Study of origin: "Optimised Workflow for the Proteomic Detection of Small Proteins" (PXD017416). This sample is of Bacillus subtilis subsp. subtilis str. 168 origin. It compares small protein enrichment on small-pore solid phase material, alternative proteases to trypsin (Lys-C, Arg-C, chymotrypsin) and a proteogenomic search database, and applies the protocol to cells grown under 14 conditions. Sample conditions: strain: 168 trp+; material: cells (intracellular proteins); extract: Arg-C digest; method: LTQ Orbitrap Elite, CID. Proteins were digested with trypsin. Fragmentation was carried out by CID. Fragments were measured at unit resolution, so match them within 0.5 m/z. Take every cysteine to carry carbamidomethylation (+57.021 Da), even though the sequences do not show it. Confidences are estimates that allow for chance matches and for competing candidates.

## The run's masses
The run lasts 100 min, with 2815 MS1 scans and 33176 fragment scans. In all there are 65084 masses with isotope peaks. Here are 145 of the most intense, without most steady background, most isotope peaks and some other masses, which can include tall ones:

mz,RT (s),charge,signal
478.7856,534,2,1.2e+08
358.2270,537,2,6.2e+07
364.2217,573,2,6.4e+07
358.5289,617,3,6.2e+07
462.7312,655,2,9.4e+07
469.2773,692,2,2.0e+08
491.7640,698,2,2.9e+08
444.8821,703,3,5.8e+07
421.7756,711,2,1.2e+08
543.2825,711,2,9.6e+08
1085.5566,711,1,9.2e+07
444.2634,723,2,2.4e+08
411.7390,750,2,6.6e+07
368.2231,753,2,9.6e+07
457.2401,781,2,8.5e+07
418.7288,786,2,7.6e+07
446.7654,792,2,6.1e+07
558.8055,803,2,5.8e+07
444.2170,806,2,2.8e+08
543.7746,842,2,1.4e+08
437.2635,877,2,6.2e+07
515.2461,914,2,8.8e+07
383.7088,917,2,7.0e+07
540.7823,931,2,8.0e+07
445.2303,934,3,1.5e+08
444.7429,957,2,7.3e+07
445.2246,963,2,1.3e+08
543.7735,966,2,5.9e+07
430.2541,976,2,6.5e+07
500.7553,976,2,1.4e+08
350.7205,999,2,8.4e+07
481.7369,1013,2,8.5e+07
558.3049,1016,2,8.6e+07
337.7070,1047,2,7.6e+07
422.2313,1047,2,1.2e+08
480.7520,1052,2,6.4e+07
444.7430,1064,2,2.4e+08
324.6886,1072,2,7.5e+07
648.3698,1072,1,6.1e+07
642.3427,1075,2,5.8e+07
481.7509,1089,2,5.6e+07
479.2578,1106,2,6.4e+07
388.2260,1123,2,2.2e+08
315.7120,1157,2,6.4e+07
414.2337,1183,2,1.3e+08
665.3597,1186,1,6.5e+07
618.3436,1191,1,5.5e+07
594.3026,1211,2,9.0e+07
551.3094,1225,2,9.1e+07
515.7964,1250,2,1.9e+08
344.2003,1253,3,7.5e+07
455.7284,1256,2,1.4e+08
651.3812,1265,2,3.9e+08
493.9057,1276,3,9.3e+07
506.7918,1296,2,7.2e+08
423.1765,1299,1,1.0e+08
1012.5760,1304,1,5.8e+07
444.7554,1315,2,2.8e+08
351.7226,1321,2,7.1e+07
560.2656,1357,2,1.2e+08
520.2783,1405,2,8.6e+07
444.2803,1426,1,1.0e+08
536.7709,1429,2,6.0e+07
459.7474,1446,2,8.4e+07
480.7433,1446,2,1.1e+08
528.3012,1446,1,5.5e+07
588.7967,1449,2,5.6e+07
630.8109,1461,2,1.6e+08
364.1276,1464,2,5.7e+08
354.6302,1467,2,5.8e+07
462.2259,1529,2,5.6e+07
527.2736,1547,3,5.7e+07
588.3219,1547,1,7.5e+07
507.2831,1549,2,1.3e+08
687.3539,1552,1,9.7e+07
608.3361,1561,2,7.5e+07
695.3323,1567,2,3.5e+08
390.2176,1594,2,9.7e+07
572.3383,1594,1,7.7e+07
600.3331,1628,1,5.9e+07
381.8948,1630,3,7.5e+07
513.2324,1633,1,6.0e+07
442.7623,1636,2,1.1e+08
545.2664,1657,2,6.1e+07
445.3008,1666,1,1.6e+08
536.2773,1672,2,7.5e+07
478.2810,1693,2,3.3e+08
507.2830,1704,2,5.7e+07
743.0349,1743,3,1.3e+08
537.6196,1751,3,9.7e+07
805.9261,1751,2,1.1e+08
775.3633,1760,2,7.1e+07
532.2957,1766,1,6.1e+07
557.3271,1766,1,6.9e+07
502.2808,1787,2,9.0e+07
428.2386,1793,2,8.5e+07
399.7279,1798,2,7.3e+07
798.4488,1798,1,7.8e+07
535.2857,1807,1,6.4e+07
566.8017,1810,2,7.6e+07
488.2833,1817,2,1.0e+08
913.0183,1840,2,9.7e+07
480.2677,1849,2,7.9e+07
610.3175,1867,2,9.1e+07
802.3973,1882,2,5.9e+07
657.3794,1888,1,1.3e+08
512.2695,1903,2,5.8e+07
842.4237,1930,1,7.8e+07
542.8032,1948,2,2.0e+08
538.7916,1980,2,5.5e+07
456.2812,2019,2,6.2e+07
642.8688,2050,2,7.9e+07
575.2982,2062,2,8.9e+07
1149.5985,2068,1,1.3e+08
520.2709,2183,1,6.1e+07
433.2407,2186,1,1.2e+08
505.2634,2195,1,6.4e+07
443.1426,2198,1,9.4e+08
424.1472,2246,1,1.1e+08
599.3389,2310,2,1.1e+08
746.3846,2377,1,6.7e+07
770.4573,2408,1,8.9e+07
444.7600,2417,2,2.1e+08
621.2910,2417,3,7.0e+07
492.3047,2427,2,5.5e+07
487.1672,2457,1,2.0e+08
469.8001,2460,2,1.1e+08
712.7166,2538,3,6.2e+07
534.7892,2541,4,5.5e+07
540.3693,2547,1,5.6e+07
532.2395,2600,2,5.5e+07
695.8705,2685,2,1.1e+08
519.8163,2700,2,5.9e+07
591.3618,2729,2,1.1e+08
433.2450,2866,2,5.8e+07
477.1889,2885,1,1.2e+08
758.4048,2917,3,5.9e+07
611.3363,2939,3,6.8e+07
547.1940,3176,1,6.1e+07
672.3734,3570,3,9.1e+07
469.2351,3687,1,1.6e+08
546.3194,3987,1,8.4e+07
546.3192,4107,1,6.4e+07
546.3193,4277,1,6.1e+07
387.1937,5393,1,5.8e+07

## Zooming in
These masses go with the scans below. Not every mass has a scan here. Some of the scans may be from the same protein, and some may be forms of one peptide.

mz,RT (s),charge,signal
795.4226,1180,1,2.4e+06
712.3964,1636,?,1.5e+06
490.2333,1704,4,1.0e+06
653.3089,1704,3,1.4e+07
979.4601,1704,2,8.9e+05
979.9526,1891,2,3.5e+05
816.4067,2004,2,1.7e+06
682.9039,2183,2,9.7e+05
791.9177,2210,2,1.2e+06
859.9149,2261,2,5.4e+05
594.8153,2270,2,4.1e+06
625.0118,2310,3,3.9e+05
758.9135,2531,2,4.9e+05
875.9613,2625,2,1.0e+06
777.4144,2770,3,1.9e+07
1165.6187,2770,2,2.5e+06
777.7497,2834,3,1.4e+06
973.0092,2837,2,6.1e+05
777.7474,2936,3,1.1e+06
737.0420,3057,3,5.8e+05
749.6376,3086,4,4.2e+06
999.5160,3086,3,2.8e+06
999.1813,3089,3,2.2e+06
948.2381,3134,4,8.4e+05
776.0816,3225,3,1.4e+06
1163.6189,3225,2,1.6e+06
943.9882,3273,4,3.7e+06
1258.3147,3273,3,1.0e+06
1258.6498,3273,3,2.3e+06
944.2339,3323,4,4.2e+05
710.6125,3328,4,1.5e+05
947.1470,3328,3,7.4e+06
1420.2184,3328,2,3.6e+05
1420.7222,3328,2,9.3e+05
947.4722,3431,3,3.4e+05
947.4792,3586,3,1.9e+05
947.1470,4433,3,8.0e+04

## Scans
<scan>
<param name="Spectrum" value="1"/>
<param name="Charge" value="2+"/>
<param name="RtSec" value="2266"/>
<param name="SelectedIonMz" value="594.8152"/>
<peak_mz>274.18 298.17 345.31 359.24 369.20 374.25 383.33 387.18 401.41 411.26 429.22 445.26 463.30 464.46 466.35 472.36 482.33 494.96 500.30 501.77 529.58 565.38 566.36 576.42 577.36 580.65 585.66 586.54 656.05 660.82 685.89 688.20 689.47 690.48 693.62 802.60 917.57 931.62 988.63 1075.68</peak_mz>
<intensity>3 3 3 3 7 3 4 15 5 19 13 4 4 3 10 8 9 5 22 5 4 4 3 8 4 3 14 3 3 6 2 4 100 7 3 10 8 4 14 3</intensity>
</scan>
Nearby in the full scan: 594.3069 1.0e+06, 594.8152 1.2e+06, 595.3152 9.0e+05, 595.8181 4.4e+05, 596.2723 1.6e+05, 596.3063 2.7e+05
Peak identities: 345.31 [y6^2+]; 359.24 [a4]; 369.20 [b4-H2O]; 374.25 [y3]; 387.18 [b4]; 445.26 [y4]; 472.36 [a5]; 482.33 [b5-H2O]; 494.96 [y9^2+]; 500.30 [b5]; 585.66 [p-H2O^2+]; 689.47 [y6]; 690.48 [y6 isotope]; 802.60 [y7]; 917.57 [y8]; 988.63 [y9]; 1075.68 [y10]
Putative peptide: ISADLPFAQAR
Probability: 0.90
Could also be: nothing close
Protein: Thiol peroxidase (tpx, P80864)

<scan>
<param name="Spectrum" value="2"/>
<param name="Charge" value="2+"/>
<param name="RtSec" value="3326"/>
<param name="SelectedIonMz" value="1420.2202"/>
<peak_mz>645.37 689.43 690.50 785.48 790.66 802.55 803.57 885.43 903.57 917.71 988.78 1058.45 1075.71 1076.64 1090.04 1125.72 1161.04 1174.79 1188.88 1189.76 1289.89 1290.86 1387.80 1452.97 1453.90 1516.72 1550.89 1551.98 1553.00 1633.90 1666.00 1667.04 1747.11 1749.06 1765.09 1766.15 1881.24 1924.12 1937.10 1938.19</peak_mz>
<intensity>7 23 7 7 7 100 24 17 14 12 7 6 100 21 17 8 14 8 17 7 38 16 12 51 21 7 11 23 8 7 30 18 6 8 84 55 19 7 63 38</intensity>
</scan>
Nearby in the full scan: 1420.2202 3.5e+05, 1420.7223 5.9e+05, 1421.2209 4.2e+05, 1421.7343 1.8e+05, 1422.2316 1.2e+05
Compared with scan 1, this peptide measures about 1650.81 Da heavier. Recurring here: that scan's y6, y7, y8, y9 and y10.
Peak identities: 645.37 [b6-NH3]; 689.43 [y6]; 690.50 [y6 isotope]; 785.48 [y7-NH3]; 790.66 [b7]; 802.55 [y7]; 803.57 [y7 isotope]; 903.57 [b8]; 917.71 [y8]; 988.78 [y9]; 1075.71 [y10]; 1076.64 [y10 isotope]; 1090.04 [y20^2+]; 1161.04 [y22^2+]; 1174.79 [b11]; 1188.88 [y11]; 1189.76 [y11 isotope]; 1289.89 [y12]; 1290.86 [y12 isotope]; 1387.80 [b13]; 1452.97 [y13]; 1453.90 [y13 isotope]; 1550.89 [b14]; 1551.98 [y14]; 1553.00 [y14 isotope]; 1633.90 [b15-H2O]; 1666.00 [y15]; 1667.04 [y15 isotope]; 1765.09 [y16]; 1766.15 [y16 isotope]; 1937.10 [y18]; 1938.19 [y18 isotope]
Putative peptide: FNEEAAKLGDVNVYTISADLPFAQAR
Probability: 0.99
Could also be: nothing close
Protein: Thiol peroxidase (tpx, P80864)

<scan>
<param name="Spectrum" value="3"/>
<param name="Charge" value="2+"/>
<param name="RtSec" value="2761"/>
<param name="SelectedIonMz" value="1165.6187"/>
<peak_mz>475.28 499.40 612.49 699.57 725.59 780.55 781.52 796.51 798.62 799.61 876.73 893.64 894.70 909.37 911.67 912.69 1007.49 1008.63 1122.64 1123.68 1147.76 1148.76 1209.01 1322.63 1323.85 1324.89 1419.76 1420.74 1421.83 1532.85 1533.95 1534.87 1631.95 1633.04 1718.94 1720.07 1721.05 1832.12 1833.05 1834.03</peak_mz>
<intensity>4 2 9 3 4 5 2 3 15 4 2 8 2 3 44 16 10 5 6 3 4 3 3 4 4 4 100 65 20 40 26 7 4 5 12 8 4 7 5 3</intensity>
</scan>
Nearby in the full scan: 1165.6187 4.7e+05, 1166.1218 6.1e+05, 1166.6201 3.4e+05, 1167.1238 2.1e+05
Peak identities: 475.28 [y4]; 499.40 [b5]; 612.49 [b6]; 699.57 [b7]; 780.55 [b8-H2O]; 798.62 [b8]; 799.61 [b8 isotope]; 893.64 [b9-H2O]; 911.67 [b9]; 912.69 [b9 isotope]; 1007.49 [y9]; 1122.64 [y10]; 1123.68 [y10 isotope]; 1209.01 [b12]; 1322.63 [y12]; 1323.85 [b13]; 1324.89 [b13 isotope]; 1419.76 [y13]; 1420.74 [y13 isotope]; 1532.85 [y14]; 1533.95 [y14 isotope]; 1631.95 [y15]; 1633.04 [y15 isotope]; 1718.94 [y16]; 1720.07 [y16 isotope]; 1832.12 [y17]; 1833.05 [y17 isotope]
Putative peptide: GKVTIISVIPSIDTGVCDAQTR
Probability: 0.90
Could also be: nothing close
Protein: Thiol peroxidase (tpx, P80864)

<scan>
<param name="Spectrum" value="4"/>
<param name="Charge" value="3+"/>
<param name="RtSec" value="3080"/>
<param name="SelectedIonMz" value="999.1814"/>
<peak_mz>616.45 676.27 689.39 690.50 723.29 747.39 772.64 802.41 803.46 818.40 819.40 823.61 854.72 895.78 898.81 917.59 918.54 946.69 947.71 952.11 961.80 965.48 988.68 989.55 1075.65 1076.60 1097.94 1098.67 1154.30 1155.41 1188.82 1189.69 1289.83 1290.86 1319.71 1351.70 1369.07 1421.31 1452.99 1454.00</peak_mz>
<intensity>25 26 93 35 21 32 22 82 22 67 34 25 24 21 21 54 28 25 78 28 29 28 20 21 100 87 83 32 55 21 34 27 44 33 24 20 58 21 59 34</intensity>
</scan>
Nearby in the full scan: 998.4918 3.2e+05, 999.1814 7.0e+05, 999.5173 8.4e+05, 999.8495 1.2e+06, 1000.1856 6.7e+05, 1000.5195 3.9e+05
Relative to scan 2, the neutral mass is about 156.10 Da heavier. The peaks in common include scan 2's y6, y7, y8, y9, y10, y11 and y13. Moved by the same mass: scan 2's b7 to 946.69 (b8 here).
Peak identities: 616.45 [b11^2+]; 676.27 [b5]; 689.39 [y6]; 690.50 [y6 isotope]; 723.29 [b13^2+]; 747.39 [b6]; 772.64 [b14^2+]; 802.41 [y7]; 803.46 [y7 isotope]; 818.40 [b7]; 819.40 [b7 isotope]; 895.78 [b16-H2O^2+]; 917.59 [y8]; 918.54 [y8 isotope]; 946.69 [b8]; 952.11 [b17-H2O^2+]; 988.68 [y9]; 1075.65 [y10]; 1076.60 [y10 isotope]; 1097.94 [b20^2+]; 1098.67 [b10-H2O]; 1154.30 [b21^2+]; 1188.82 [y11]; 1189.69 [y11 isotope]; 1289.83 [y12 or y24^2+]; 1452.99 [y13]; 1454.00 [y13 isotope]
Putative peptide: RFNEEAAKLGDVNVYTISADLPFAQAR
Probability: 0.99
Could also be: nothing close
Protein: Thiol peroxidase (tpx, P80864)

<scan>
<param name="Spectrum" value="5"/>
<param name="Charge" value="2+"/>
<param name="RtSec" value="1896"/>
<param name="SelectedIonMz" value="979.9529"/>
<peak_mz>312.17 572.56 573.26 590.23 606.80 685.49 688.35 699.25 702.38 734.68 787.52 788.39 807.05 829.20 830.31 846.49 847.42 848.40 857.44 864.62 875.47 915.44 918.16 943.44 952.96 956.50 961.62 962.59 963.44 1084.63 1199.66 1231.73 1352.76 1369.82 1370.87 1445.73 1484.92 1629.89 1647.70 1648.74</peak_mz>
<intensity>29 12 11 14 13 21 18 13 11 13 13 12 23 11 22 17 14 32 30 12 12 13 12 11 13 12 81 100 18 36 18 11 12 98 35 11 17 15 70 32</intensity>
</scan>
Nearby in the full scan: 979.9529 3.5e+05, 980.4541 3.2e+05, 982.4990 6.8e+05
Peak identities: 312.17 [y2]; 573.26 [b5-NH3]; 590.23 [b5]; 685.49 [y12^2+]; 807.05 [y15^2+]; 857.44 [y7]; 875.47 [b8]; 956.50 [y8]; 1084.63 [y9]; 1199.66 [y10]; 1231.73 [b11]; 1352.76 [y12-NH3]; 1369.82 [y12]; 1370.87 [y12 isotope]; 1445.73 [b13]; 1484.92 [y13]; 1647.70 [b15]; 1648.74 [b15 isotope]
Putative peptide: WCGAN[+0.9840]GIDKVETLSDHR
Probability: 0.99
Could also be: nothing close
Protein: Thiol peroxidase (tpx, P80864)

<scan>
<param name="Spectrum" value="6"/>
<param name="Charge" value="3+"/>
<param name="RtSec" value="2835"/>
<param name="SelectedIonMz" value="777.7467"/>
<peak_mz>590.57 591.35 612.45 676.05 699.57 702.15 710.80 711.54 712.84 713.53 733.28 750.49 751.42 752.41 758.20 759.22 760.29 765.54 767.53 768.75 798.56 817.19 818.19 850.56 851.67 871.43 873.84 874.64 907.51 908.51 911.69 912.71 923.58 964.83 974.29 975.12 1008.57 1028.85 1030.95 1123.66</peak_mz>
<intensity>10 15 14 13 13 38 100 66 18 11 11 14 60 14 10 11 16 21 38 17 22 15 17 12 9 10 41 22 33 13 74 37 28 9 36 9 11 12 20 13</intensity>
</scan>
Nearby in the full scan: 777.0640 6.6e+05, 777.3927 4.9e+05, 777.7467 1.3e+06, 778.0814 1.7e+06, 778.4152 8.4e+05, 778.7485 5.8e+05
Relative to scan 3, the neutral mass is about 1.00 Da heavier. Shared peaks include scan 3's b6, b7, b8 and b9.
Peak identities: 591.35 [y5]; 612.45 [b6]; 699.57 [b7]; 710.80 [y13^2+]; 751.42 [y6]; 752.41 [y6 isotope]; 767.53 [y14^2+]; 798.56 [b8]; 817.19 [y15^2+]; 850.56 [y7]; 907.51 [y8]; 908.51 [y8 isotope]; 911.69 [b9]; 912.71 [b9 isotope]; 1008.57 [y9]; 1028.85 [b20^2+]; 1123.66 [y10]
Putative peptide: GKVTIISVIPSIDTGVCDAQ[+0.9840]TR
Probability: 0.90
Could also be: nothing close
Protein: Thiol peroxidase (tpx, P80864)

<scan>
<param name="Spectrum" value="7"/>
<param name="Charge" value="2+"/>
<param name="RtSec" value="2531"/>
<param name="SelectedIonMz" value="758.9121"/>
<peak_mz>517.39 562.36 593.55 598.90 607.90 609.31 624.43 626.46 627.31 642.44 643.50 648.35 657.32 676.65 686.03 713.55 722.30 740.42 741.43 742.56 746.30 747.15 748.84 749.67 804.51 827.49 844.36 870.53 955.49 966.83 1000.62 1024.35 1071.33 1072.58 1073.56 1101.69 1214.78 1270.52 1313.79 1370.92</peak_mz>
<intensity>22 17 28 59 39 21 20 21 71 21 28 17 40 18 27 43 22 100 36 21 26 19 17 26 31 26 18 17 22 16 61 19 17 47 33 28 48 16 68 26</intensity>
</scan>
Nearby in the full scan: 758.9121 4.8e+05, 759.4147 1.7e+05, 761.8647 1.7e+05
Peak identities: 517.39 [y5]; 562.36 [b5]; 593.55 [y12-H2O^2+]; 607.90 [b12^2+]; 686.03 [b14^2+]; 713.55 [y7]; 804.51 [b8]; 827.49 [y9]; 955.49 [y10]; 1000.62 [b10]; 1101.69 [b11]; 1214.78 [b12]; 1313.79 [b13]; 1370.92 [b14]
Putative peptide: AEITFKGGPVTLVGQ
Probability: 0.90
Could also be: nothing close
Protein: Thiol peroxidase (tpx, P80864)

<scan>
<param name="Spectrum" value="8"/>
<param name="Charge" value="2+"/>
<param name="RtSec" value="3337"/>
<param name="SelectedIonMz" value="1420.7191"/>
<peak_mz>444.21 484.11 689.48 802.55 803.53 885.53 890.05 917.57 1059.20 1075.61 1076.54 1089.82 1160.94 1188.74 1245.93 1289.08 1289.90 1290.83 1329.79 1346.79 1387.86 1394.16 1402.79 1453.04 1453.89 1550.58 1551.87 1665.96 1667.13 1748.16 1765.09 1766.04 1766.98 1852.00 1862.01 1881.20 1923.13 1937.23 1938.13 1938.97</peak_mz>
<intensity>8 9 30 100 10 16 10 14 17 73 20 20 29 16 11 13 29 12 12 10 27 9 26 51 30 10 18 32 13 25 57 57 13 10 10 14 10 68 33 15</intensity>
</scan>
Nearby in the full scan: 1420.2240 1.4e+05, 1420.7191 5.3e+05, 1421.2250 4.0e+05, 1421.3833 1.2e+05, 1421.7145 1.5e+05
Peak identities: 689.48 [y6]; 802.55 [y7]; 803.53 [y7 isotope]; 885.53 [b8-H2O]; 917.57 [y8]; 1075.61 [y10 or b10]; 1089.82 [y20^2+]; 1160.94 [y22^2+]; 1188.74 [y11]; 1289.90 [y12 or y24^2+]; 1346.79 [y25^2+]; 1387.86 [b13]; 1453.04 [y13]; 1453.89 [y13 isotope]; 1551.87 [y14]; 1665.96 [y15]; 1667.13 [y15 isotope]; 1765.09 [y16]; 1766.04 [y16 isotope]; 1852.00 [b17]; 1862.01 [y17-H2O]; 1923.13 [b18]; 1937.23 [y18]; 1938.13 [y18 isotope]
Putative peptide: FNEEAAKLGDVNVYTISADLPFAQAR selected as M+1
Probability: 0.99
Could also be: nothing close
Protein: Thiol peroxidase (tpx, P80864)

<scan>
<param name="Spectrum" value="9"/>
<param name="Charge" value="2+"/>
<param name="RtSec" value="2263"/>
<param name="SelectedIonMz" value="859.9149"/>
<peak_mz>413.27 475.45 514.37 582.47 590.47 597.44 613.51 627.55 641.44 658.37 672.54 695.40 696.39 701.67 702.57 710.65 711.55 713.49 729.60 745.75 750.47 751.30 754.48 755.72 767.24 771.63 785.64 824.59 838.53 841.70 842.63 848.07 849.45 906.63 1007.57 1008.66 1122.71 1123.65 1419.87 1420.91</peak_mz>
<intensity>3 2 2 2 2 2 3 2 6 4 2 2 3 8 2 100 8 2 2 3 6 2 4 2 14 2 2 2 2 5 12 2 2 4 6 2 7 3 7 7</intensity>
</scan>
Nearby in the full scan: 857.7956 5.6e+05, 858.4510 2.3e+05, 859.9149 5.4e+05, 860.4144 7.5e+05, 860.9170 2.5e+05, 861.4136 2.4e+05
Relative to scan 3, this peptide measures about 611.41 Da lighter. Recurring here: that scan's y4, y9, y10 and y13. Shifted by that mass: that scan's b12 to 597.44 (b6 here).
Peak identities: 475.45 [y4]; 590.47 [y5]; 597.44 [b6]; 710.65 [y13^2+]; 750.47 [y6]; 751.30 [y6 isotope]; 767.24 [y14^2+]; 785.64 [a8]; 842.63 [a9]; 906.63 [y8]; 1007.57 [y9]; 1008.66 [y9 isotope]; 1122.71 [y10]; 1123.65 [y10 isotope]; 1419.87 [y13]; 1420.91 [y13 isotope]
Putative peptide: SVIPSIDTGVCDAQTR
Probability: 0.99
Could also be: nothing close
Protein: Thiol peroxidase (tpx, P80864)

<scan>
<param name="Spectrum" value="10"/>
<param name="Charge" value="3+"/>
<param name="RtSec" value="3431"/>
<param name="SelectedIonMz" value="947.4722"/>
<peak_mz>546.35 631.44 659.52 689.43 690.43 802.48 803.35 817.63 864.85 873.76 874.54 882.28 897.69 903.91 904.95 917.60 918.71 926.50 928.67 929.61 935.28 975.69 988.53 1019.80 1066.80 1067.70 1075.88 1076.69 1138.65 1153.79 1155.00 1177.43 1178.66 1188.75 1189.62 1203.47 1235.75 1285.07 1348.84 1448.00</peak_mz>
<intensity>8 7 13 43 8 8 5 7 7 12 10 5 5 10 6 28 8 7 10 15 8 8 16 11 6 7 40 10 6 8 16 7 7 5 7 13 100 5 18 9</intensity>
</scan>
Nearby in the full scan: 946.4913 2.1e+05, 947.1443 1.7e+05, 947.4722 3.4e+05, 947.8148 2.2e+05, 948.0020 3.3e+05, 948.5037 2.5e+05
Peak identities: 689.43 [y6]; 690.43 [y6 isotope]; 802.48 [y7]; 803.35 [y7 isotope]; 817.63 [y23^3+]; 917.60 [y8]; 918.71 [y8 isotope]; 988.53 [y9]; 1067.70 [b20-H2O^2+]; 1075.88 [y10]; 1188.75 [y11]
Putative peptide: FNEEAAKLGDVN[+0.9840]VYTISADLPFAQAR
Probability: 0.40
Could also be: FN[+0.9840]EEAAKLGDVNVYTISADLPFAQAR (prob. 0.35); FNEEAAKLGDVNVYTISADLPFAQAR selected as M+1 (prob. 0.10); something else (prob. 0.15)
Protein: Thiol peroxidase (tpx, P80864), if the peptide is right

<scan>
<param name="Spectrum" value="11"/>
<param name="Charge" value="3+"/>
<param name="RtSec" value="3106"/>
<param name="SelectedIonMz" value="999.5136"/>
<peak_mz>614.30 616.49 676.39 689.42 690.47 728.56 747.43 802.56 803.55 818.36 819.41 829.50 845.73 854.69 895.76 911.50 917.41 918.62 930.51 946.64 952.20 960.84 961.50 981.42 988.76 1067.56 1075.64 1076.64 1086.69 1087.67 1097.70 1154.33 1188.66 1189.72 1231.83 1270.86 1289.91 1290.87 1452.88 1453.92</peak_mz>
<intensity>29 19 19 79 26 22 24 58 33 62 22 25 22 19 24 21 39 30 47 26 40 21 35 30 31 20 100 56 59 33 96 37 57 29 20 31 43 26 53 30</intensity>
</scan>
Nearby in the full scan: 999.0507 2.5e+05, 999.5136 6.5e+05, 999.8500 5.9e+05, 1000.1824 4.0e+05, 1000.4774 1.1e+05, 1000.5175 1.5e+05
Peak identities: 616.49 [b11^2+]; 676.39 [b5]; 689.42 [y6]; 690.47 [y6 isotope]; 747.43 [b6]; 802.56 [y7]; 803.55 [y7 isotope]; 818.36 [b7]; 819.41 [b7 isotope]; 895.76 [b16-H2O^2+]; 917.41 [y8]; 946.64 [b8]; 952.20 [b17-H2O^2+]; 988.76 [y9]; 1075.64 [y10]; 1076.64 [y10 isotope]; 1097.70 [b20^2+]; 1154.33 [b21^2+]; 1188.66 [y11]; 1189.72 [y11 isotope]; 1231.83 [b11]; 1289.91 [y12 or y24^2+]; 1452.88 [y13]; 1453.92 [y13 isotope]
Putative peptide: RFNEEAAKLGDVNVYTISADLPFAQAR selected as M+1
Probability: 0.65
Could also be: RFNEEAAKLGDVN[+0.9840]VYTISADLPFAQAR (prob. 0.20); something else (prob. 0.15)
Protein: Thiol peroxidase (tpx, P80864)

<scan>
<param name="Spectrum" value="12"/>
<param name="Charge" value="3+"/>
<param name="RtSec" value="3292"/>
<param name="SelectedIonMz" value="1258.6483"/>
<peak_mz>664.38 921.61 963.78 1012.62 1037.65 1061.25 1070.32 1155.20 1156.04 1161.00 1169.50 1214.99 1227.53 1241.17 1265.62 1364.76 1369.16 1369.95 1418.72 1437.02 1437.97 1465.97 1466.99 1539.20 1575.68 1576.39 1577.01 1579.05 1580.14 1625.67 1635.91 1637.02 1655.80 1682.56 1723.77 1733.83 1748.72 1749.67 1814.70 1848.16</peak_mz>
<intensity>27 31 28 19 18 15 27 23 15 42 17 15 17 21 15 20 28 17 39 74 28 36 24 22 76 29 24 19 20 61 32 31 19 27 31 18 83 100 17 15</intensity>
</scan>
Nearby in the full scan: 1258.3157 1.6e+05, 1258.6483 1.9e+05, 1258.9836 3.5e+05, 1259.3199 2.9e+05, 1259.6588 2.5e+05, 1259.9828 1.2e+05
Peak identities: 664.38 [y6]; 921.61 [y8]; 1012.62 [y18-H2O^2+]; 1037.65 [b11]; 1070.32 [y19^2+]; 1169.50 [y21^2+]; 1227.53 [y22^2+]; 1369.16 [y25^2+]; 1437.02 [b15]; 1437.97 [b15 isotope]; 1575.68 [y29^2+]; 1625.67 [y30^2+]; 1635.91 [b17]; 1637.02 [b17 isotope]; 1655.80 [b32^2+]; 1748.72 [b34^2+]; 1814.70 [b35^2+]; 1848.16 [b19]
Putative peptide: GGPVTLVGQEVKVGDQAPDFTVLTN[+0.9840]SLEEKSLADMK
Probability: 0.75
Could also be: GGPVTLVGQEVKVGDQ[+0.9840]APDFTVLTNSLEEKSLADMK (prob. 0.10)
Protein: Thiol peroxidase (tpx, P80864)

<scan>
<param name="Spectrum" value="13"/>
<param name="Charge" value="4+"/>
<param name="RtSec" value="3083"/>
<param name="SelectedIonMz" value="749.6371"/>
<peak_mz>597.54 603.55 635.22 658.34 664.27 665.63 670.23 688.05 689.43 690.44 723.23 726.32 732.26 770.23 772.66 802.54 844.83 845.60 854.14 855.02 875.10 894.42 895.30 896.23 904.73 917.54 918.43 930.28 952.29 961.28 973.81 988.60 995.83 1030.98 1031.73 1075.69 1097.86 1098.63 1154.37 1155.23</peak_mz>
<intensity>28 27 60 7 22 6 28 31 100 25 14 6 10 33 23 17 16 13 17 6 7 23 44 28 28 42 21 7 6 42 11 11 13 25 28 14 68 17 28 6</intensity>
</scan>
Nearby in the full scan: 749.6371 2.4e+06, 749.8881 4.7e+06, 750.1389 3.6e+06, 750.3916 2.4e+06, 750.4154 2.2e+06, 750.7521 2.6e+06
Same neutral mass as scan 4, in a different charge state and at about the same time. Recurring here: scan 4's b14^2+, b20^2+, b21^2+, y6, y7, y8, y9 and y10.
Peak identities: 603.55 [b16^3+]; 658.34 [b5-H2O]; 670.23 [b18^3+]; 689.43 [y6]; 690.44 [y6 isotope]; 723.23 [b13^2+]; 732.26 [b20^3+]; 772.66 [b14^2+]; 802.54 [y7]; 854.14 [b15^2+]; 904.73 [b16^2+]; 917.54 [y8]; 918.43 [y8 isotope]; 952.29 [b17-H2O^2+]; 961.28 [b17^2+]; 988.60 [y9]; 1075.69 [y10]; 1097.86 [b20^2+]; 1154.37 [b21^2+]
Putative peptide: RFNEEAAKLGDVNVYTISADLPFAQAR
Probability: 0.90
Could also be: nothing close
Protein: Thiol peroxidase (tpx, P80864)

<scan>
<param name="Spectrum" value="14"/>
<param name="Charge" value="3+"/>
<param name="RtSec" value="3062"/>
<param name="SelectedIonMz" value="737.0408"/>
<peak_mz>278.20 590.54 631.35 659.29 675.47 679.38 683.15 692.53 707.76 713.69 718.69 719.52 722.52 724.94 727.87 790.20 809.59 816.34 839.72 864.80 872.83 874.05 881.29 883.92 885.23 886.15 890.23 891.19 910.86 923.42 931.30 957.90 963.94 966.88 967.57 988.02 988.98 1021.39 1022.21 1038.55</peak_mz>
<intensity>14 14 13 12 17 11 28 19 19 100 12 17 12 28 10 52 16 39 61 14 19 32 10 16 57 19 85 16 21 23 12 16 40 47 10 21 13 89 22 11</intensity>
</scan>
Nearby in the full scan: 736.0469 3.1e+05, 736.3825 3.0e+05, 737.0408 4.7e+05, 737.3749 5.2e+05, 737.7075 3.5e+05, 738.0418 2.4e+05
Peak identities: 278.20 [y2]; 631.35 [b6]; 683.15 [y12^2+]; 713.69 [y19^3+]; 790.20 [y14^2+]; 839.72 [y15^2+]; 890.23 [y16^2+]; 963.94 [y17^2+]; 966.88 [b18^2+]; 1021.39 [y18^2+]
Putative peptide: APDFTVLTNSLEEKSLADMK
Probability: 0.90
Could also be: nothing close
Protein: Thiol peroxidase (tpx, P80864)

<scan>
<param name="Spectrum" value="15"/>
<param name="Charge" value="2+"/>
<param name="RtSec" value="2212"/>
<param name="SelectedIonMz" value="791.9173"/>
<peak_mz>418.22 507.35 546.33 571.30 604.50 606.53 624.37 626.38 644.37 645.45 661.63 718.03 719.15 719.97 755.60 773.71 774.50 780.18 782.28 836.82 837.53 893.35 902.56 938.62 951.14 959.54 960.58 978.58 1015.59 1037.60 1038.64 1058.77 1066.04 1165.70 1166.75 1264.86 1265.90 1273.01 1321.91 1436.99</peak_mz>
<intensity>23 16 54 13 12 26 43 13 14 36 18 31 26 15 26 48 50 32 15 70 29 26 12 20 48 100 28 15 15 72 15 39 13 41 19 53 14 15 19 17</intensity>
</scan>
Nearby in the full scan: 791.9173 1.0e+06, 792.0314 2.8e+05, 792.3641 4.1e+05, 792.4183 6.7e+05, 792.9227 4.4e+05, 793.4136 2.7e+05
Peak identities: 418.22 [y4]; 507.35 [b6-H2O]; 546.33 [y5]; 606.53 [b7-H2O]; 624.37 [b7]; 645.45 [y6]; 661.63 [b14^2+]; 774.50 [y7]; 902.56 [y8]; 938.62 [b10]; 959.54 [y9]; 960.58 [y9 isotope]; 1037.60 [b11]; 1038.64 [b11 isotope]; 1058.77 [y10]; 1165.70 [b12]; 1166.75 [b12 isotope]; 1264.86 [b13]; 1265.90 [b13 isotope]; 1321.91 [b14]; 1436.99 [b15]
Putative peptide: GGPVTLVGQEVKVGDQ
Probability: 0.99
Could also be: nothing close
Protein: Thiol peroxidase (tpx, P80864)

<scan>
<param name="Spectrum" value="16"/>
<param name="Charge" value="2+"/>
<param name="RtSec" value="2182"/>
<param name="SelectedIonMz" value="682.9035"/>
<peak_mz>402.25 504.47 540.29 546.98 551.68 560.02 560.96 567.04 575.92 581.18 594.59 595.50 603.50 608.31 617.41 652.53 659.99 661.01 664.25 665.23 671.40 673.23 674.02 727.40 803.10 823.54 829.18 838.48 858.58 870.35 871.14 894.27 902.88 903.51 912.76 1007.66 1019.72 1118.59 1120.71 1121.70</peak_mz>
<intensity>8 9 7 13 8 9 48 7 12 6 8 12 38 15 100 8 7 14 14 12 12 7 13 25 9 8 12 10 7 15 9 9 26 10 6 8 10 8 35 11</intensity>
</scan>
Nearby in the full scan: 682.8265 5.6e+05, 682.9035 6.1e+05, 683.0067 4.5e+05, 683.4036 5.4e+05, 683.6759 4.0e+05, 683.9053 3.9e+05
Peak identities: 504.47 [b9^2+]; 540.29 [b5]; 560.96 [b10^2+]; 567.04 [y10-H2O^2+]; 575.92 [y10^2+]; 617.41 [b11^2+]; 674.02 [p-H2O^2+]; 894.27 [b8]; 912.76 [y8]; 1007.66 [b9]; 1120.71 [b10]; 1121.70 [b10 isotope]
Putative peptide: TITHSPKELIIL
Probability: 0.70
Could also be: something else (prob. 0.30)
Protein: Uncharacterized peptidase YqhT (yqhT, P54518), if the peptide is right

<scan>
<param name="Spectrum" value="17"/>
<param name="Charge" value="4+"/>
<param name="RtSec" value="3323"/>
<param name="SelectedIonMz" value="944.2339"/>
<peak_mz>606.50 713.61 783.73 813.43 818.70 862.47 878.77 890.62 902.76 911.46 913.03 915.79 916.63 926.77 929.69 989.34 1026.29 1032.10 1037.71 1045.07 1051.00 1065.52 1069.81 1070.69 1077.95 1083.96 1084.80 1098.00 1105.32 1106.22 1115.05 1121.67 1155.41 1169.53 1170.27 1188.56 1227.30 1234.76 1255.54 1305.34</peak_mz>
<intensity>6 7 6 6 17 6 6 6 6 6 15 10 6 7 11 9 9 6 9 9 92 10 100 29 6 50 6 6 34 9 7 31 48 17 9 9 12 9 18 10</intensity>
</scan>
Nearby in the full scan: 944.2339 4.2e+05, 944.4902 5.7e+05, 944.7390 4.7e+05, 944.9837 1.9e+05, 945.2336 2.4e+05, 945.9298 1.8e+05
Peak identities: 606.50 [b7-H2O]; 818.70 [b17^2+ or y22^3+]; 890.62 [y16^2+]; 989.34 [y27^3+ or b20-H2O^2+]; 1037.71 [b11 or b30^3+]; 1051.00 [y29^3+]; 1069.81 [y19^2+]; 1083.96 [y30^3+]; 1098.00 [b22^2+]; 1105.32 [y20^2+]; 1121.67 [y31^3+]; 1169.53 [y21^2+]; 1188.56 [y33^3+]; 1227.30 [y22^2+]; 1255.54 [y23^2+]; 1305.34 [y24^2+]
Putative peptide: GGPVTLVGQEVKVGDQAPDFTVLTN[+0.9840]SLEEKSLADMK
Probability: 0.45
Could also be: GGPVTLVGQEVKVGDQ[+0.9840]APDFTVLTNSLEEKSLADMK (prob. 0.20); GGPVTLVGQEVKVGDQAPDFTVLTNSLEEKSLADMK selected as M+1 (prob. 0.05); something else (prob. 0.30)
Protein: Thiol peroxidase (tpx, P80864), if the peptide is right

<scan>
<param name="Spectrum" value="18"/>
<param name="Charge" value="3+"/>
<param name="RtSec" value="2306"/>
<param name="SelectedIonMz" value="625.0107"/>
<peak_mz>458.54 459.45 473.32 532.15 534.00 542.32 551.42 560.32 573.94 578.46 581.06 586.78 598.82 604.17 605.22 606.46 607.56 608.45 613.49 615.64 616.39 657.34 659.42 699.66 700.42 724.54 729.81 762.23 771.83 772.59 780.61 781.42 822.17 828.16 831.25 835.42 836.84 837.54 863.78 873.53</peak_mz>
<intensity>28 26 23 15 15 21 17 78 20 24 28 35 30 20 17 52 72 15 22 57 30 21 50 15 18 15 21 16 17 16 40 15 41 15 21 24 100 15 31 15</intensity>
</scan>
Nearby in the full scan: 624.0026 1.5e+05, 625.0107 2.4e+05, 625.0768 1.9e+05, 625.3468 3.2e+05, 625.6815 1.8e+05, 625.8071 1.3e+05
Peak identities: 542.32 [y5-H2O or b11-H2O^2+]; 551.42 [b11^2+]; 560.32 [y5]; 657.34 [b13^2+]; 659.42 [y6]; 780.61 [y15^2+]; 836.84 [y16^2+]; 863.78 [b17^2+]; 873.53 [y8]
Putative peptide: AEITFKGGPVTLVGQEVK
Probability: 0.90
Could also be: nothing close
Protein: Thiol peroxidase (tpx, P80864)

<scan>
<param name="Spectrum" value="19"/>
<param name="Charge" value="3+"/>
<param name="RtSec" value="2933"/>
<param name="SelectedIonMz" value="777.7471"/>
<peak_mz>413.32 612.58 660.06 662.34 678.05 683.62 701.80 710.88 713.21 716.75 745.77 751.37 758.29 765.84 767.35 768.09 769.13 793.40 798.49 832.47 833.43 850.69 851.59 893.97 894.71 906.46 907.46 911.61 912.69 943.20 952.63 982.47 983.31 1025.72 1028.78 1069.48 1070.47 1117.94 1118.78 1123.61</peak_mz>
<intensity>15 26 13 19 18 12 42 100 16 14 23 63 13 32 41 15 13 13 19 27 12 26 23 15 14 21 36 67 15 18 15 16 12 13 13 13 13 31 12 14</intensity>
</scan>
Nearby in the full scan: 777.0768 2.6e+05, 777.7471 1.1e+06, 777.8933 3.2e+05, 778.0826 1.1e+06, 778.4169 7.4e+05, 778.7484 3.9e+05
The same precursor as scan 6, but 2 min later. Recurring here: that scan's b8, b9, b20^2+, y6, y8, y10, y13^2+ and y14^2+.
Peak identities: 612.58 [b6]; 662.34 [y12^2+ or b13^2+]; 710.88 [y13^2+]; 713.21 [b14^2+]; 751.37 [y6]; 767.35 [y14^2+]; 798.49 [b8]; 832.47 [y7-H2O]; 833.43 [y7-H2O isotope]; 894.71 [b9-NH3]; 907.46 [y8]; 911.61 [b9]; 912.69 [b9 isotope]; 1028.78 [b20^2+]; 1123.61 [y10]
Putative peptide: GKVTIISVIPSIDTGVCDAQ[+0.9840]TR
Probability: 0.85
Could also be: something else (prob. 0.15)
Protein: Thiol peroxidase (tpx, P80864)

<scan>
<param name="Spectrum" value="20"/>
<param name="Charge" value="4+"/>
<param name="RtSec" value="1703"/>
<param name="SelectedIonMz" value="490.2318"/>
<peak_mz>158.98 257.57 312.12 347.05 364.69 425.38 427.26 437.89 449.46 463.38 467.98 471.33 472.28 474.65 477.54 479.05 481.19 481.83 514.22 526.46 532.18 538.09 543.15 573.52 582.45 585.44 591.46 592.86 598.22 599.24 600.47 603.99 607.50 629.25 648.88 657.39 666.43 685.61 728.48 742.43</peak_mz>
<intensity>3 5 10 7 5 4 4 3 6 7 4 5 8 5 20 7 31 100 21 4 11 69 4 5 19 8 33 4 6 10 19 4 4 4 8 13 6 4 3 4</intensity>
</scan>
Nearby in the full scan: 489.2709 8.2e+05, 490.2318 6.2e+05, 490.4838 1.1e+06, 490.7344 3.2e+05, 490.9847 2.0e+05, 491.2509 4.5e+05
Peak identities: 312.12 [y2]; 347.05 [b2]; 427.26 [y3]; 514.22 [y4]; 538.09 [y15^3+]; 585.44 [y16-H2O^3+]; 591.46 [y16^3+ or y10-H2O^2+]; 600.47 [y10^2+]; 629.25 [b6-NH3]; 666.43 [b12^2+]; 728.48 [y6]
Putative peptide: WCGANGIDKVETLSDHR
Probability: 0.99
Could also be: nothing close
Protein: Thiol peroxidase (tpx, P80864)

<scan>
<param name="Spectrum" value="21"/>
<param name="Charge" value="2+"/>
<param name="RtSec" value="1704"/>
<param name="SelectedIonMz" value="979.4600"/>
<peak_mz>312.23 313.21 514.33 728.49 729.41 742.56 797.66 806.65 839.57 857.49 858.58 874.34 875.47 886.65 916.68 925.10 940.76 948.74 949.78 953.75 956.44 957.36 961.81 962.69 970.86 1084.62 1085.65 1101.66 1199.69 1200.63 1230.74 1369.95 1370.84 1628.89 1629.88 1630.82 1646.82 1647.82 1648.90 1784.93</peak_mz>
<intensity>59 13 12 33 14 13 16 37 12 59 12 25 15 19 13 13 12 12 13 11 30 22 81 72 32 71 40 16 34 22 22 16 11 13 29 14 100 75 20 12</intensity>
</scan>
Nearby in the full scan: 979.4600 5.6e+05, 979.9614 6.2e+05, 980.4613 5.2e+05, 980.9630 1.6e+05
Same neutral mass as scan 20, at another charge and at about the same time. The peaks in common include that scan's y2, y4 and y6.
Peak identities: 312.23 [y2]; 514.33 [y4]; 728.49 [y6]; 729.41 [y6 isotope]; 742.56 [y13^2+ or b7-NH3]; 797.66 [y15-H2O^2+]; 806.65 [y15^2+]; 839.57 [y7-H2O]; 857.49 [y7]; 858.58 [y7 isotope]; 874.34 [b8]; 875.47 [b8 isotope]; 886.65 [y16^2+]; 956.44 [y8]; 957.36 [y8 isotope]; 970.86 [p-H2O^2+]; 1084.62 [y9]; 1085.65 [y9 isotope]; 1101.66 [b10]; 1199.69 [y10]; 1200.63 [y10 isotope]; 1230.74 [b11]; 1369.95 [y12]; 1370.84 [y12 isotope]; 1628.89 [b15-H2O]; 1629.88 [b15-NH3]; 1630.82 [b15-NH3 isotope]; 1646.82 [b15]; 1647.82 [b15 isotope]
Putative peptide: WCGANGIDKVETLSDHR
Probability: 0.99
Could also be: nothing close
Protein: Thiol peroxidase (tpx, P80864)

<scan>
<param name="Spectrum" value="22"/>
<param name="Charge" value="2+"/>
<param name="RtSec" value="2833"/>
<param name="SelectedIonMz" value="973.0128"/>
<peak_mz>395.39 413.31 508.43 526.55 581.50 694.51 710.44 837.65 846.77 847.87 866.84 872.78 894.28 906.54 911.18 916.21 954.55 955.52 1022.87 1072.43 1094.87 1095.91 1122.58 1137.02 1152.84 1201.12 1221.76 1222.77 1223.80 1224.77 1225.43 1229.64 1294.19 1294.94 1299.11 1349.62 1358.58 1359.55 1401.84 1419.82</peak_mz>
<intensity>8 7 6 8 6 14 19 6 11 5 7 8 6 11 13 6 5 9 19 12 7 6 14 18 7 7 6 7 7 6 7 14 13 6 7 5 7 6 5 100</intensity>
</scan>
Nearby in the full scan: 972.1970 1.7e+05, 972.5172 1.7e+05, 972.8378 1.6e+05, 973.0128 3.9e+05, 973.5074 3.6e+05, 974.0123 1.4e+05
Against scan 9, this peptide measures about 226.20 Da heavier. The peaks in common include that scan's y8, y10 and y13.
Peak identities: 395.39 [b4-H2O]; 413.31 [b4]; 508.43 [b5-H2O]; 526.55 [b5]; 710.44 [b7 or y13^2+]; 906.54 [y8]; 1122.58 [y10]; 1401.84 [y13-H2O]; 1419.82 [y13]
Putative peptide: IISVIPSIDTGVCDAQTR
Probability: 0.80
Could also be: something else (prob. 0.20)
Protein: Thiol peroxidase (tpx, P80864), if the peptide is right

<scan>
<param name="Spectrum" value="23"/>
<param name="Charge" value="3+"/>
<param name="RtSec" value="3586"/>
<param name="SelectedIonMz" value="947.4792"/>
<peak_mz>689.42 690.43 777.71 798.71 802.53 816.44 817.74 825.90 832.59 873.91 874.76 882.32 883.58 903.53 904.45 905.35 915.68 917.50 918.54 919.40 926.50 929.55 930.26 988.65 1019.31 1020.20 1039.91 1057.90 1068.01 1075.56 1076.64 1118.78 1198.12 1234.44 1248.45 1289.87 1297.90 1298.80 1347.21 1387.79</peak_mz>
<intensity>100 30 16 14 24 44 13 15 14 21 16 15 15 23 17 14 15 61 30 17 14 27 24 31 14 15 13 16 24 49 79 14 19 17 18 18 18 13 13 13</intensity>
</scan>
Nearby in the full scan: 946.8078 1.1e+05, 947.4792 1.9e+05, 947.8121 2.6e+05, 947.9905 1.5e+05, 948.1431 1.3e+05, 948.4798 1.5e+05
Peak identities: 689.42 [y6]; 690.43 [y6 isotope]; 802.53 [y7]; 903.53 [b8]; 904.45 [b8 isotope]; 917.50 [y8]; 918.54 [y8 isotope]; 926.50 [b17^2+]; 988.65 [y9]; 1075.56 [y10 or b10]; 1198.12 [b22^2+]; 1289.87 [y24^2+ or y12]; 1297.90 [b24^2+]; 1387.79 [b13]
Putative peptide: FNEEAAKLGDVNVYTISADLPFAQAR selected as M+1
Probability: 0.55
Could also be: FNEEAAKLGDVN[+0.9840]VYTISADLPFAQAR (prob. 0.15); FN[+0.9840]EEAAKLGDVNVYTISADLPFAQAR (prob. 0.15); something else (prob. 0.15)
Protein: Thiol peroxidase (tpx, P80864)

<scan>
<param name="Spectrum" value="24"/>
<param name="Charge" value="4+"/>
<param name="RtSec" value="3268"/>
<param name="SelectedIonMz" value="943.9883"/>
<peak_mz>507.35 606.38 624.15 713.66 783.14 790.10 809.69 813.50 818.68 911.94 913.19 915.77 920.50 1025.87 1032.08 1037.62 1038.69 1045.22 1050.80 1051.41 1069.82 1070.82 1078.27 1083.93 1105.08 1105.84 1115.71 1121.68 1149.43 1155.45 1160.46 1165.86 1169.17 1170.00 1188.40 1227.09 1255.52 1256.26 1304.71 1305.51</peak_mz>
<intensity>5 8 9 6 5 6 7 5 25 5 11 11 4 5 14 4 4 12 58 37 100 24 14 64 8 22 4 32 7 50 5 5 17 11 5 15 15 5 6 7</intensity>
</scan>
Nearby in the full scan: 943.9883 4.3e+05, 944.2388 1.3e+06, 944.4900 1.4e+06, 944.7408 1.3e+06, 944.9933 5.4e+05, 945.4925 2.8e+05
Peak identities: 507.35 [b6-H2O]; 713.66 [y19^3+]; 783.14 [b16^2+]; 790.10 [y14^2+]; 809.69 [b9]; 913.19 [y25^3+]; 915.77 [b19-H2O^2+]; 1050.80 [y9]; 1069.82 [y19^2+]; 1083.93 [y30^3+]; 1105.08 [y20^2+]; 1121.68 [y31^3+]; 1165.86 [b12]; 1169.17 [y21^2+]; 1188.40 [y33^3+]; 1227.09 [y22^2+]; 1255.52 [y23^2+]
Putative peptide: GGPVTLVGQEVKVGDQAPDFTVLTNSLEEKSLADMK
Probability: 0.90
Could also be: nothing close
Protein: Thiol peroxidase (tpx, P80864)

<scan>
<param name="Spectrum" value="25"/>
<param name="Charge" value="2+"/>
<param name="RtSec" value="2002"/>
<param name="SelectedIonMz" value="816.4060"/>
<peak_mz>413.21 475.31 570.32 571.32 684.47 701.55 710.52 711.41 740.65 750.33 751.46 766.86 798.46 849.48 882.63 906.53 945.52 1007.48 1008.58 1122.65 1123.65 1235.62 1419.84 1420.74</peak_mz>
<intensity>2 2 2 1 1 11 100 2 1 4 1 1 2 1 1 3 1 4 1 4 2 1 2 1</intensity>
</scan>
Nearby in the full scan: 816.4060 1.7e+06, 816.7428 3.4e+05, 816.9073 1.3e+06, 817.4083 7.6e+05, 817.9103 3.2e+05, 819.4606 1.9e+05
Against scan 9, this peptide measures about 87.02 Da lighter. Shared peaks include scan 9's y4, y6, y8, y9, y10, y13 and y13^2+.
Peak identities: 475.31 [y4]; 701.55 [y13-H2O^2+]; 710.52 [y13^2+]; 750.33 [y6]; 751.46 [y6 isotope]; 882.63 [b9]; 906.53 [y8]; 1007.48 [y9]; 1008.58 [y9 isotope]; 1122.65 [y10]; 1123.65 [y10 isotope]; 1419.84 [y13]; 1420.74 [y13 isotope]
Putative peptide: VIPSIDTGVCDAQTR
Probability: 0.99
Could also be: nothing close
Protein: Thiol peroxidase (tpx, P80864)

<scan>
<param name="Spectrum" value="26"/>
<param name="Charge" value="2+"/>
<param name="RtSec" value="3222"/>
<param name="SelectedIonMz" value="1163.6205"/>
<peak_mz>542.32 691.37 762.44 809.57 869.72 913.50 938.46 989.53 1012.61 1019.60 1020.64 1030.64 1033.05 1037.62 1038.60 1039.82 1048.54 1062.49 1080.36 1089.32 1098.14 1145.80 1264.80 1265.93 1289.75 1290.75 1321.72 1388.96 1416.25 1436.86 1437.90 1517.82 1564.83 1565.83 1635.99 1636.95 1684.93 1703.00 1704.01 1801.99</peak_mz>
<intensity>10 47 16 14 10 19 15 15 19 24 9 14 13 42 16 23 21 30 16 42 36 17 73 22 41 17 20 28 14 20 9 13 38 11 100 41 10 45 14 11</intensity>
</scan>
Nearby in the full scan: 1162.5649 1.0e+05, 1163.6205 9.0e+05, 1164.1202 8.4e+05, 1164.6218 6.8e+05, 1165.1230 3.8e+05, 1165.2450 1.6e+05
Compared with scan 15, this peptide measures about 743.41 Da heavier. Shared peaks include scan 15's b10, b11, b13, b14 and b15. Moved by the same mass: scan 15's y5 to 1289.75 (y12 here), y6 to 1388.96 (y13 here), y7 to 1517.82 (y14 here), y9 to 1703.00 (y16 here), y10 to 1801.99 (y17 here).
Peak identities: 691.37 [y6]; 762.44 [y7]; 809.57 [b9]; 938.46 [b10]; 1019.60 [b11-H2O]; 1037.62 [b11]; 1038.60 [b11 isotope]; 1062.49 [y10]; 1098.14 [b22^2+]; 1264.80 [b13]; 1265.93 [b13 isotope]; 1289.75 [y12]; 1290.75 [y12 isotope]; 1321.72 [b14]; 1388.96 [y13]; 1436.86 [b15]; 1437.90 [b15 isotope]; 1517.82 [y14]; 1564.83 [b16]; 1565.83 [b16 isotope]; 1635.99 [b17]; 1636.95 [b17 isotope]; 1684.93 [y16-H2O]; 1703.00 [y16]; 1704.01 [y16 isotope]; 1801.99 [y17]
Putative peptide: GGPVTLVGQEVKVGDQAPDFTVL
Probability: 0.99
Could also be: nothing close
Protein: Thiol peroxidase (tpx, P80864)

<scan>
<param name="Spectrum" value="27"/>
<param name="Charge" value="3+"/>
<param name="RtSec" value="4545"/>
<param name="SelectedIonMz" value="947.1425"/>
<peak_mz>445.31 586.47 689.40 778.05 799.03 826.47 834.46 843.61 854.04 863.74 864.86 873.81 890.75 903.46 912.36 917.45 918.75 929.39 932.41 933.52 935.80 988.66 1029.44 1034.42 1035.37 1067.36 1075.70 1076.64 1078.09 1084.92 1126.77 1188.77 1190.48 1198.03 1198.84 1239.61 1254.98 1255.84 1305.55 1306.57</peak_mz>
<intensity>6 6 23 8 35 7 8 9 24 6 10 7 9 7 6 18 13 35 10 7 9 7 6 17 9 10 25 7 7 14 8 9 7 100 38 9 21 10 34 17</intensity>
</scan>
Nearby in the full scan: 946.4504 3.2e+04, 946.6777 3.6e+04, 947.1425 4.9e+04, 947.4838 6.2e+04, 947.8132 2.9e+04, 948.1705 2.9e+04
Same neutral mass as scan 2, at another charge, but 20 min later. Recurring here: that scan's b8, y6, y8, y9 and y11.
Peak identities: 445.31 [y4]; 689.40 [y6]; 826.47 [b15^2+]; 903.46 [b8]; 917.45 [y8]; 988.66 [y9]; 1067.36 [b20-H2O^2+]; 1075.70 [y10 or b10]; 1188.77 [y11]; 1198.03 [b22^2+]
Putative peptide: FNEEAAKLGDVNVYTISADLPFAQAR
Probability: 0.90
Could also be: nothing close
Protein: Thiol peroxidase (tpx, P80864)

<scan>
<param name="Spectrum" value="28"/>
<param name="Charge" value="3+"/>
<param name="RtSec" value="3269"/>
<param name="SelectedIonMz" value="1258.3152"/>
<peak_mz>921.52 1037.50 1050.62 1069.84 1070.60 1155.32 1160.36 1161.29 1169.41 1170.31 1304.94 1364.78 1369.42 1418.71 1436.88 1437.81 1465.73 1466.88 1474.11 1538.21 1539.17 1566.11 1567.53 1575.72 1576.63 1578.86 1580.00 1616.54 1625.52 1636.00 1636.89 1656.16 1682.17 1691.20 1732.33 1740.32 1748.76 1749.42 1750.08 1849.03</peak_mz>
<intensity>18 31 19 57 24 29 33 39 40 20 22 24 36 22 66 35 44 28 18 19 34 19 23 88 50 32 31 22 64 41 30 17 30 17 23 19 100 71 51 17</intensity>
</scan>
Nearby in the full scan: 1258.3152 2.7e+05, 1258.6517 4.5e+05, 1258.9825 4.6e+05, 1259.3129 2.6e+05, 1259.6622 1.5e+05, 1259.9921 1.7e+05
Same neutral mass as scan 24, in a different charge state and at about the same time. Shared peaks include scan 24's y9, y19^2+ and y21^2+.
Peak identities: 921.52 [y8]; 1037.50 [b11 or b30^3+]; 1050.62 [y9]; 1069.84 [y19^2+]; 1169.41 [y21^2+]; 1304.94 [y24^2+]; 1364.78 [y12]; 1418.71 [y26^2+ or b15-H2O]; 1436.88 [b15]; 1437.81 [b15 isotope]; 1465.73 [y13]; 1466.88 [y13 isotope]; 1575.72 [y29^2+]; 1578.86 [y14]; 1580.00 [y14 isotope]; 1636.00 [b17]; 1636.89 [b17 isotope]; 1691.20 [b33^2+]; 1732.33 [y32^2+]; 1748.76 [b34^2+]
Putative peptide: GGPVTLVGQEVKVGDQAPDFTVLTNSLEEKSLADMK
Probability: 0.90
Could also be: nothing close
Protein: Thiol peroxidase (tpx, P80864)

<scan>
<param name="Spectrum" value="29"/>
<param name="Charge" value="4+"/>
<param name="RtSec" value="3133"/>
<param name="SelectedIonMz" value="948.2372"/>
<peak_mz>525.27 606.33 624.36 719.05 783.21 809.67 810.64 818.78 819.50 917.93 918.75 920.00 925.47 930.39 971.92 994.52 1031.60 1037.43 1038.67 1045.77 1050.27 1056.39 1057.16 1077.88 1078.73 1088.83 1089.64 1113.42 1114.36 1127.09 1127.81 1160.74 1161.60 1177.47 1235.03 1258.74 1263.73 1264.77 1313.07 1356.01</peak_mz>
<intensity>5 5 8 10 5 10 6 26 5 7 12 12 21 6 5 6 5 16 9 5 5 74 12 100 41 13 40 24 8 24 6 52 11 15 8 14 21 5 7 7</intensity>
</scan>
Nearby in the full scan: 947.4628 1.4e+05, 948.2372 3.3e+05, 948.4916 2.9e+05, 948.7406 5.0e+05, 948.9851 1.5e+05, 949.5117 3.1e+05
Peak identities: 525.27 [b6]; 606.33 [b7-H2O]; 624.36 [b7]; 719.05 [b15^2+ or y19^3+]; 783.21 [b16^2+]; 809.67 [b9 or b17-H2O^2+]; 818.78 [b17^2+]; 918.75 [y25^3+]; 971.92 [y17^2+]; 994.52 [y27^3+]; 1037.43 [b11 or y28^3+]; 1056.39 [y29^3+]; 1077.88 [y19^2+]; 1113.42 [y20^2+]; 1127.09 [y31^3+]; 1160.74 [y32^3+]; 1177.47 [y21^2+]; 1235.03 [y22^2+]; 1263.73 [y23^2+]; 1313.07 [y24^2+]
Putative peptide: GGPVTLVGQEVKVGDQAPDFTVLTN[+0.9840]SLEEKSLADM[+15.9949]K
Probability: 0.45
Could also be: GGPVTLVGQEVKVGDQ[+0.9840]APDFTVLTNSLEEKSLADM[+15.9949]K (prob. 0.15); GGPVTLVGQEVKVGDQAPDFTVLTNSLEEKSLADM[+15.9949]K selected as M+1 (prob. 0.15); something else (prob. 0.25)
Protein: Thiol peroxidase (tpx, P80864), if the peptide is right

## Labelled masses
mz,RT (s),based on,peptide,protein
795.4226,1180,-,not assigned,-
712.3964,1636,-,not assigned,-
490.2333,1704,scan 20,WCGANGIDKVETLSDHR,tpx
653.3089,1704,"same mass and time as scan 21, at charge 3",WCGANGIDKVETLSDHR,tpx
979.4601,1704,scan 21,WCGANGIDKVETLSDHR,tpx
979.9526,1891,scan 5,WCGAN[+0.9840]GIDKVETLSDHR,tpx
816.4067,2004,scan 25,VIPSIDTGVCDAQTR,tpx
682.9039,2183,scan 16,TITHSPKELIIL (uncertain),"yqhT, if the peptide is right"
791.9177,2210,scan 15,GGPVTLVGQEVKVGDQ,tpx
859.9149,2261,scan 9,SVIPSIDTGVCDAQTR,tpx
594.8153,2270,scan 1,ISADLPFAQAR,tpx
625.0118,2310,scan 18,AEITFKGGPVTLVGQEVK,tpx
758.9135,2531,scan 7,AEITFKGGPVTLVGQ,tpx
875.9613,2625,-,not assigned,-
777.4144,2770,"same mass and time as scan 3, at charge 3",GKVTIISVIPSIDTGVCDAQTR,tpx
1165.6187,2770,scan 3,GKVTIISVIPSIDTGVCDAQTR,tpx
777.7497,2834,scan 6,GKVTIISVIPSIDTGVCDAQ[+0.9840]TR,tpx
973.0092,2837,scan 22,IISVIPSIDTGVCDAQTR (uncertain),"tpx, if the peptide is right"
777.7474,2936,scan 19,GKVTIISVIPSIDTGVCDAQ[+0.9840]TR,tpx
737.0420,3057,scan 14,APDFTVLTNSLEEKSLADMK,tpx
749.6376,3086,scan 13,RFNEEAAKLGDVNVYTISADLPFAQAR,tpx
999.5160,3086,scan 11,RFNEEAAKLGDVNVYTISADLPFAQAR selected as M+1 (uncertain),tpx
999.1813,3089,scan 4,RFNEEAAKLGDVNVYTISADLPFAQAR,tpx
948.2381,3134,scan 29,GGPVTLVGQEVKVGDQAPDFTVLTN[+0.9840]SLEEKSLADM[+15.9949]K (only a guess),"tpx, if the peptide is right"
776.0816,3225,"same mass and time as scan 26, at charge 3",GGPVTLVGQEVKVGDQAPDFTVL,tpx
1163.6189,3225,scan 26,GGPVTLVGQEVKVGDQAPDFTVL,tpx
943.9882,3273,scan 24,GGPVTLVGQEVKVGDQAPDFTVLTNSLEEKSLADMK,tpx
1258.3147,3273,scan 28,GGPVTLVGQEVKVGDQAPDFTVLTNSLEEKSLADMK,tpx
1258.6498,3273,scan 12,GGPVTLVGQEVKVGDQAPDFTVLTN[+0.9840]SLEEKSLADMK (uncertain),tpx
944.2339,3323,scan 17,GGPVTLVGQEVKVGDQAPDFTVLTN[+0.9840]SLEEKSLADMK (only a guess),"tpx, if the peptide is right"
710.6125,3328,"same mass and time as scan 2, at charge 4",FNEEAAKLGDVNVYTISADLPFAQAR,tpx
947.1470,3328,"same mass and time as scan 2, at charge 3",FNEEAAKLGDVNVYTISADLPFAQAR,tpx
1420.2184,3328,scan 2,FNEEAAKLGDVNVYTISADLPFAQAR,tpx
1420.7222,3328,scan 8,FNEEAAKLGDVNVYTISADLPFAQAR selected as M+1,tpx
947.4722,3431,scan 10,FNEEAAKLGDVN[+0.9840]VYTISADLPFAQAR (only a guess),"tpx, if the peptide is right"
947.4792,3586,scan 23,FNEEAAKLGDVNVYTISADLPFAQAR selected as M+1 (modification uncertain),tpx
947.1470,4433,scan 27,FNEEAAKLGDVNVYTISADLPFAQAR,tpx

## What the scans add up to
- Scans 1, 2, 3, 4, 5, 6, 7, 8, 9, 11, 12, 13, 14, 15, 18, 19, 20, 21, 23, 24, 25, 26, 27 and 28: 13 peptides of Thiol peroxidase (tpx, P80864). These scans cover residues 2-109 of its 167 residues. Scans 10, 17, 22 and 29 may belong here too.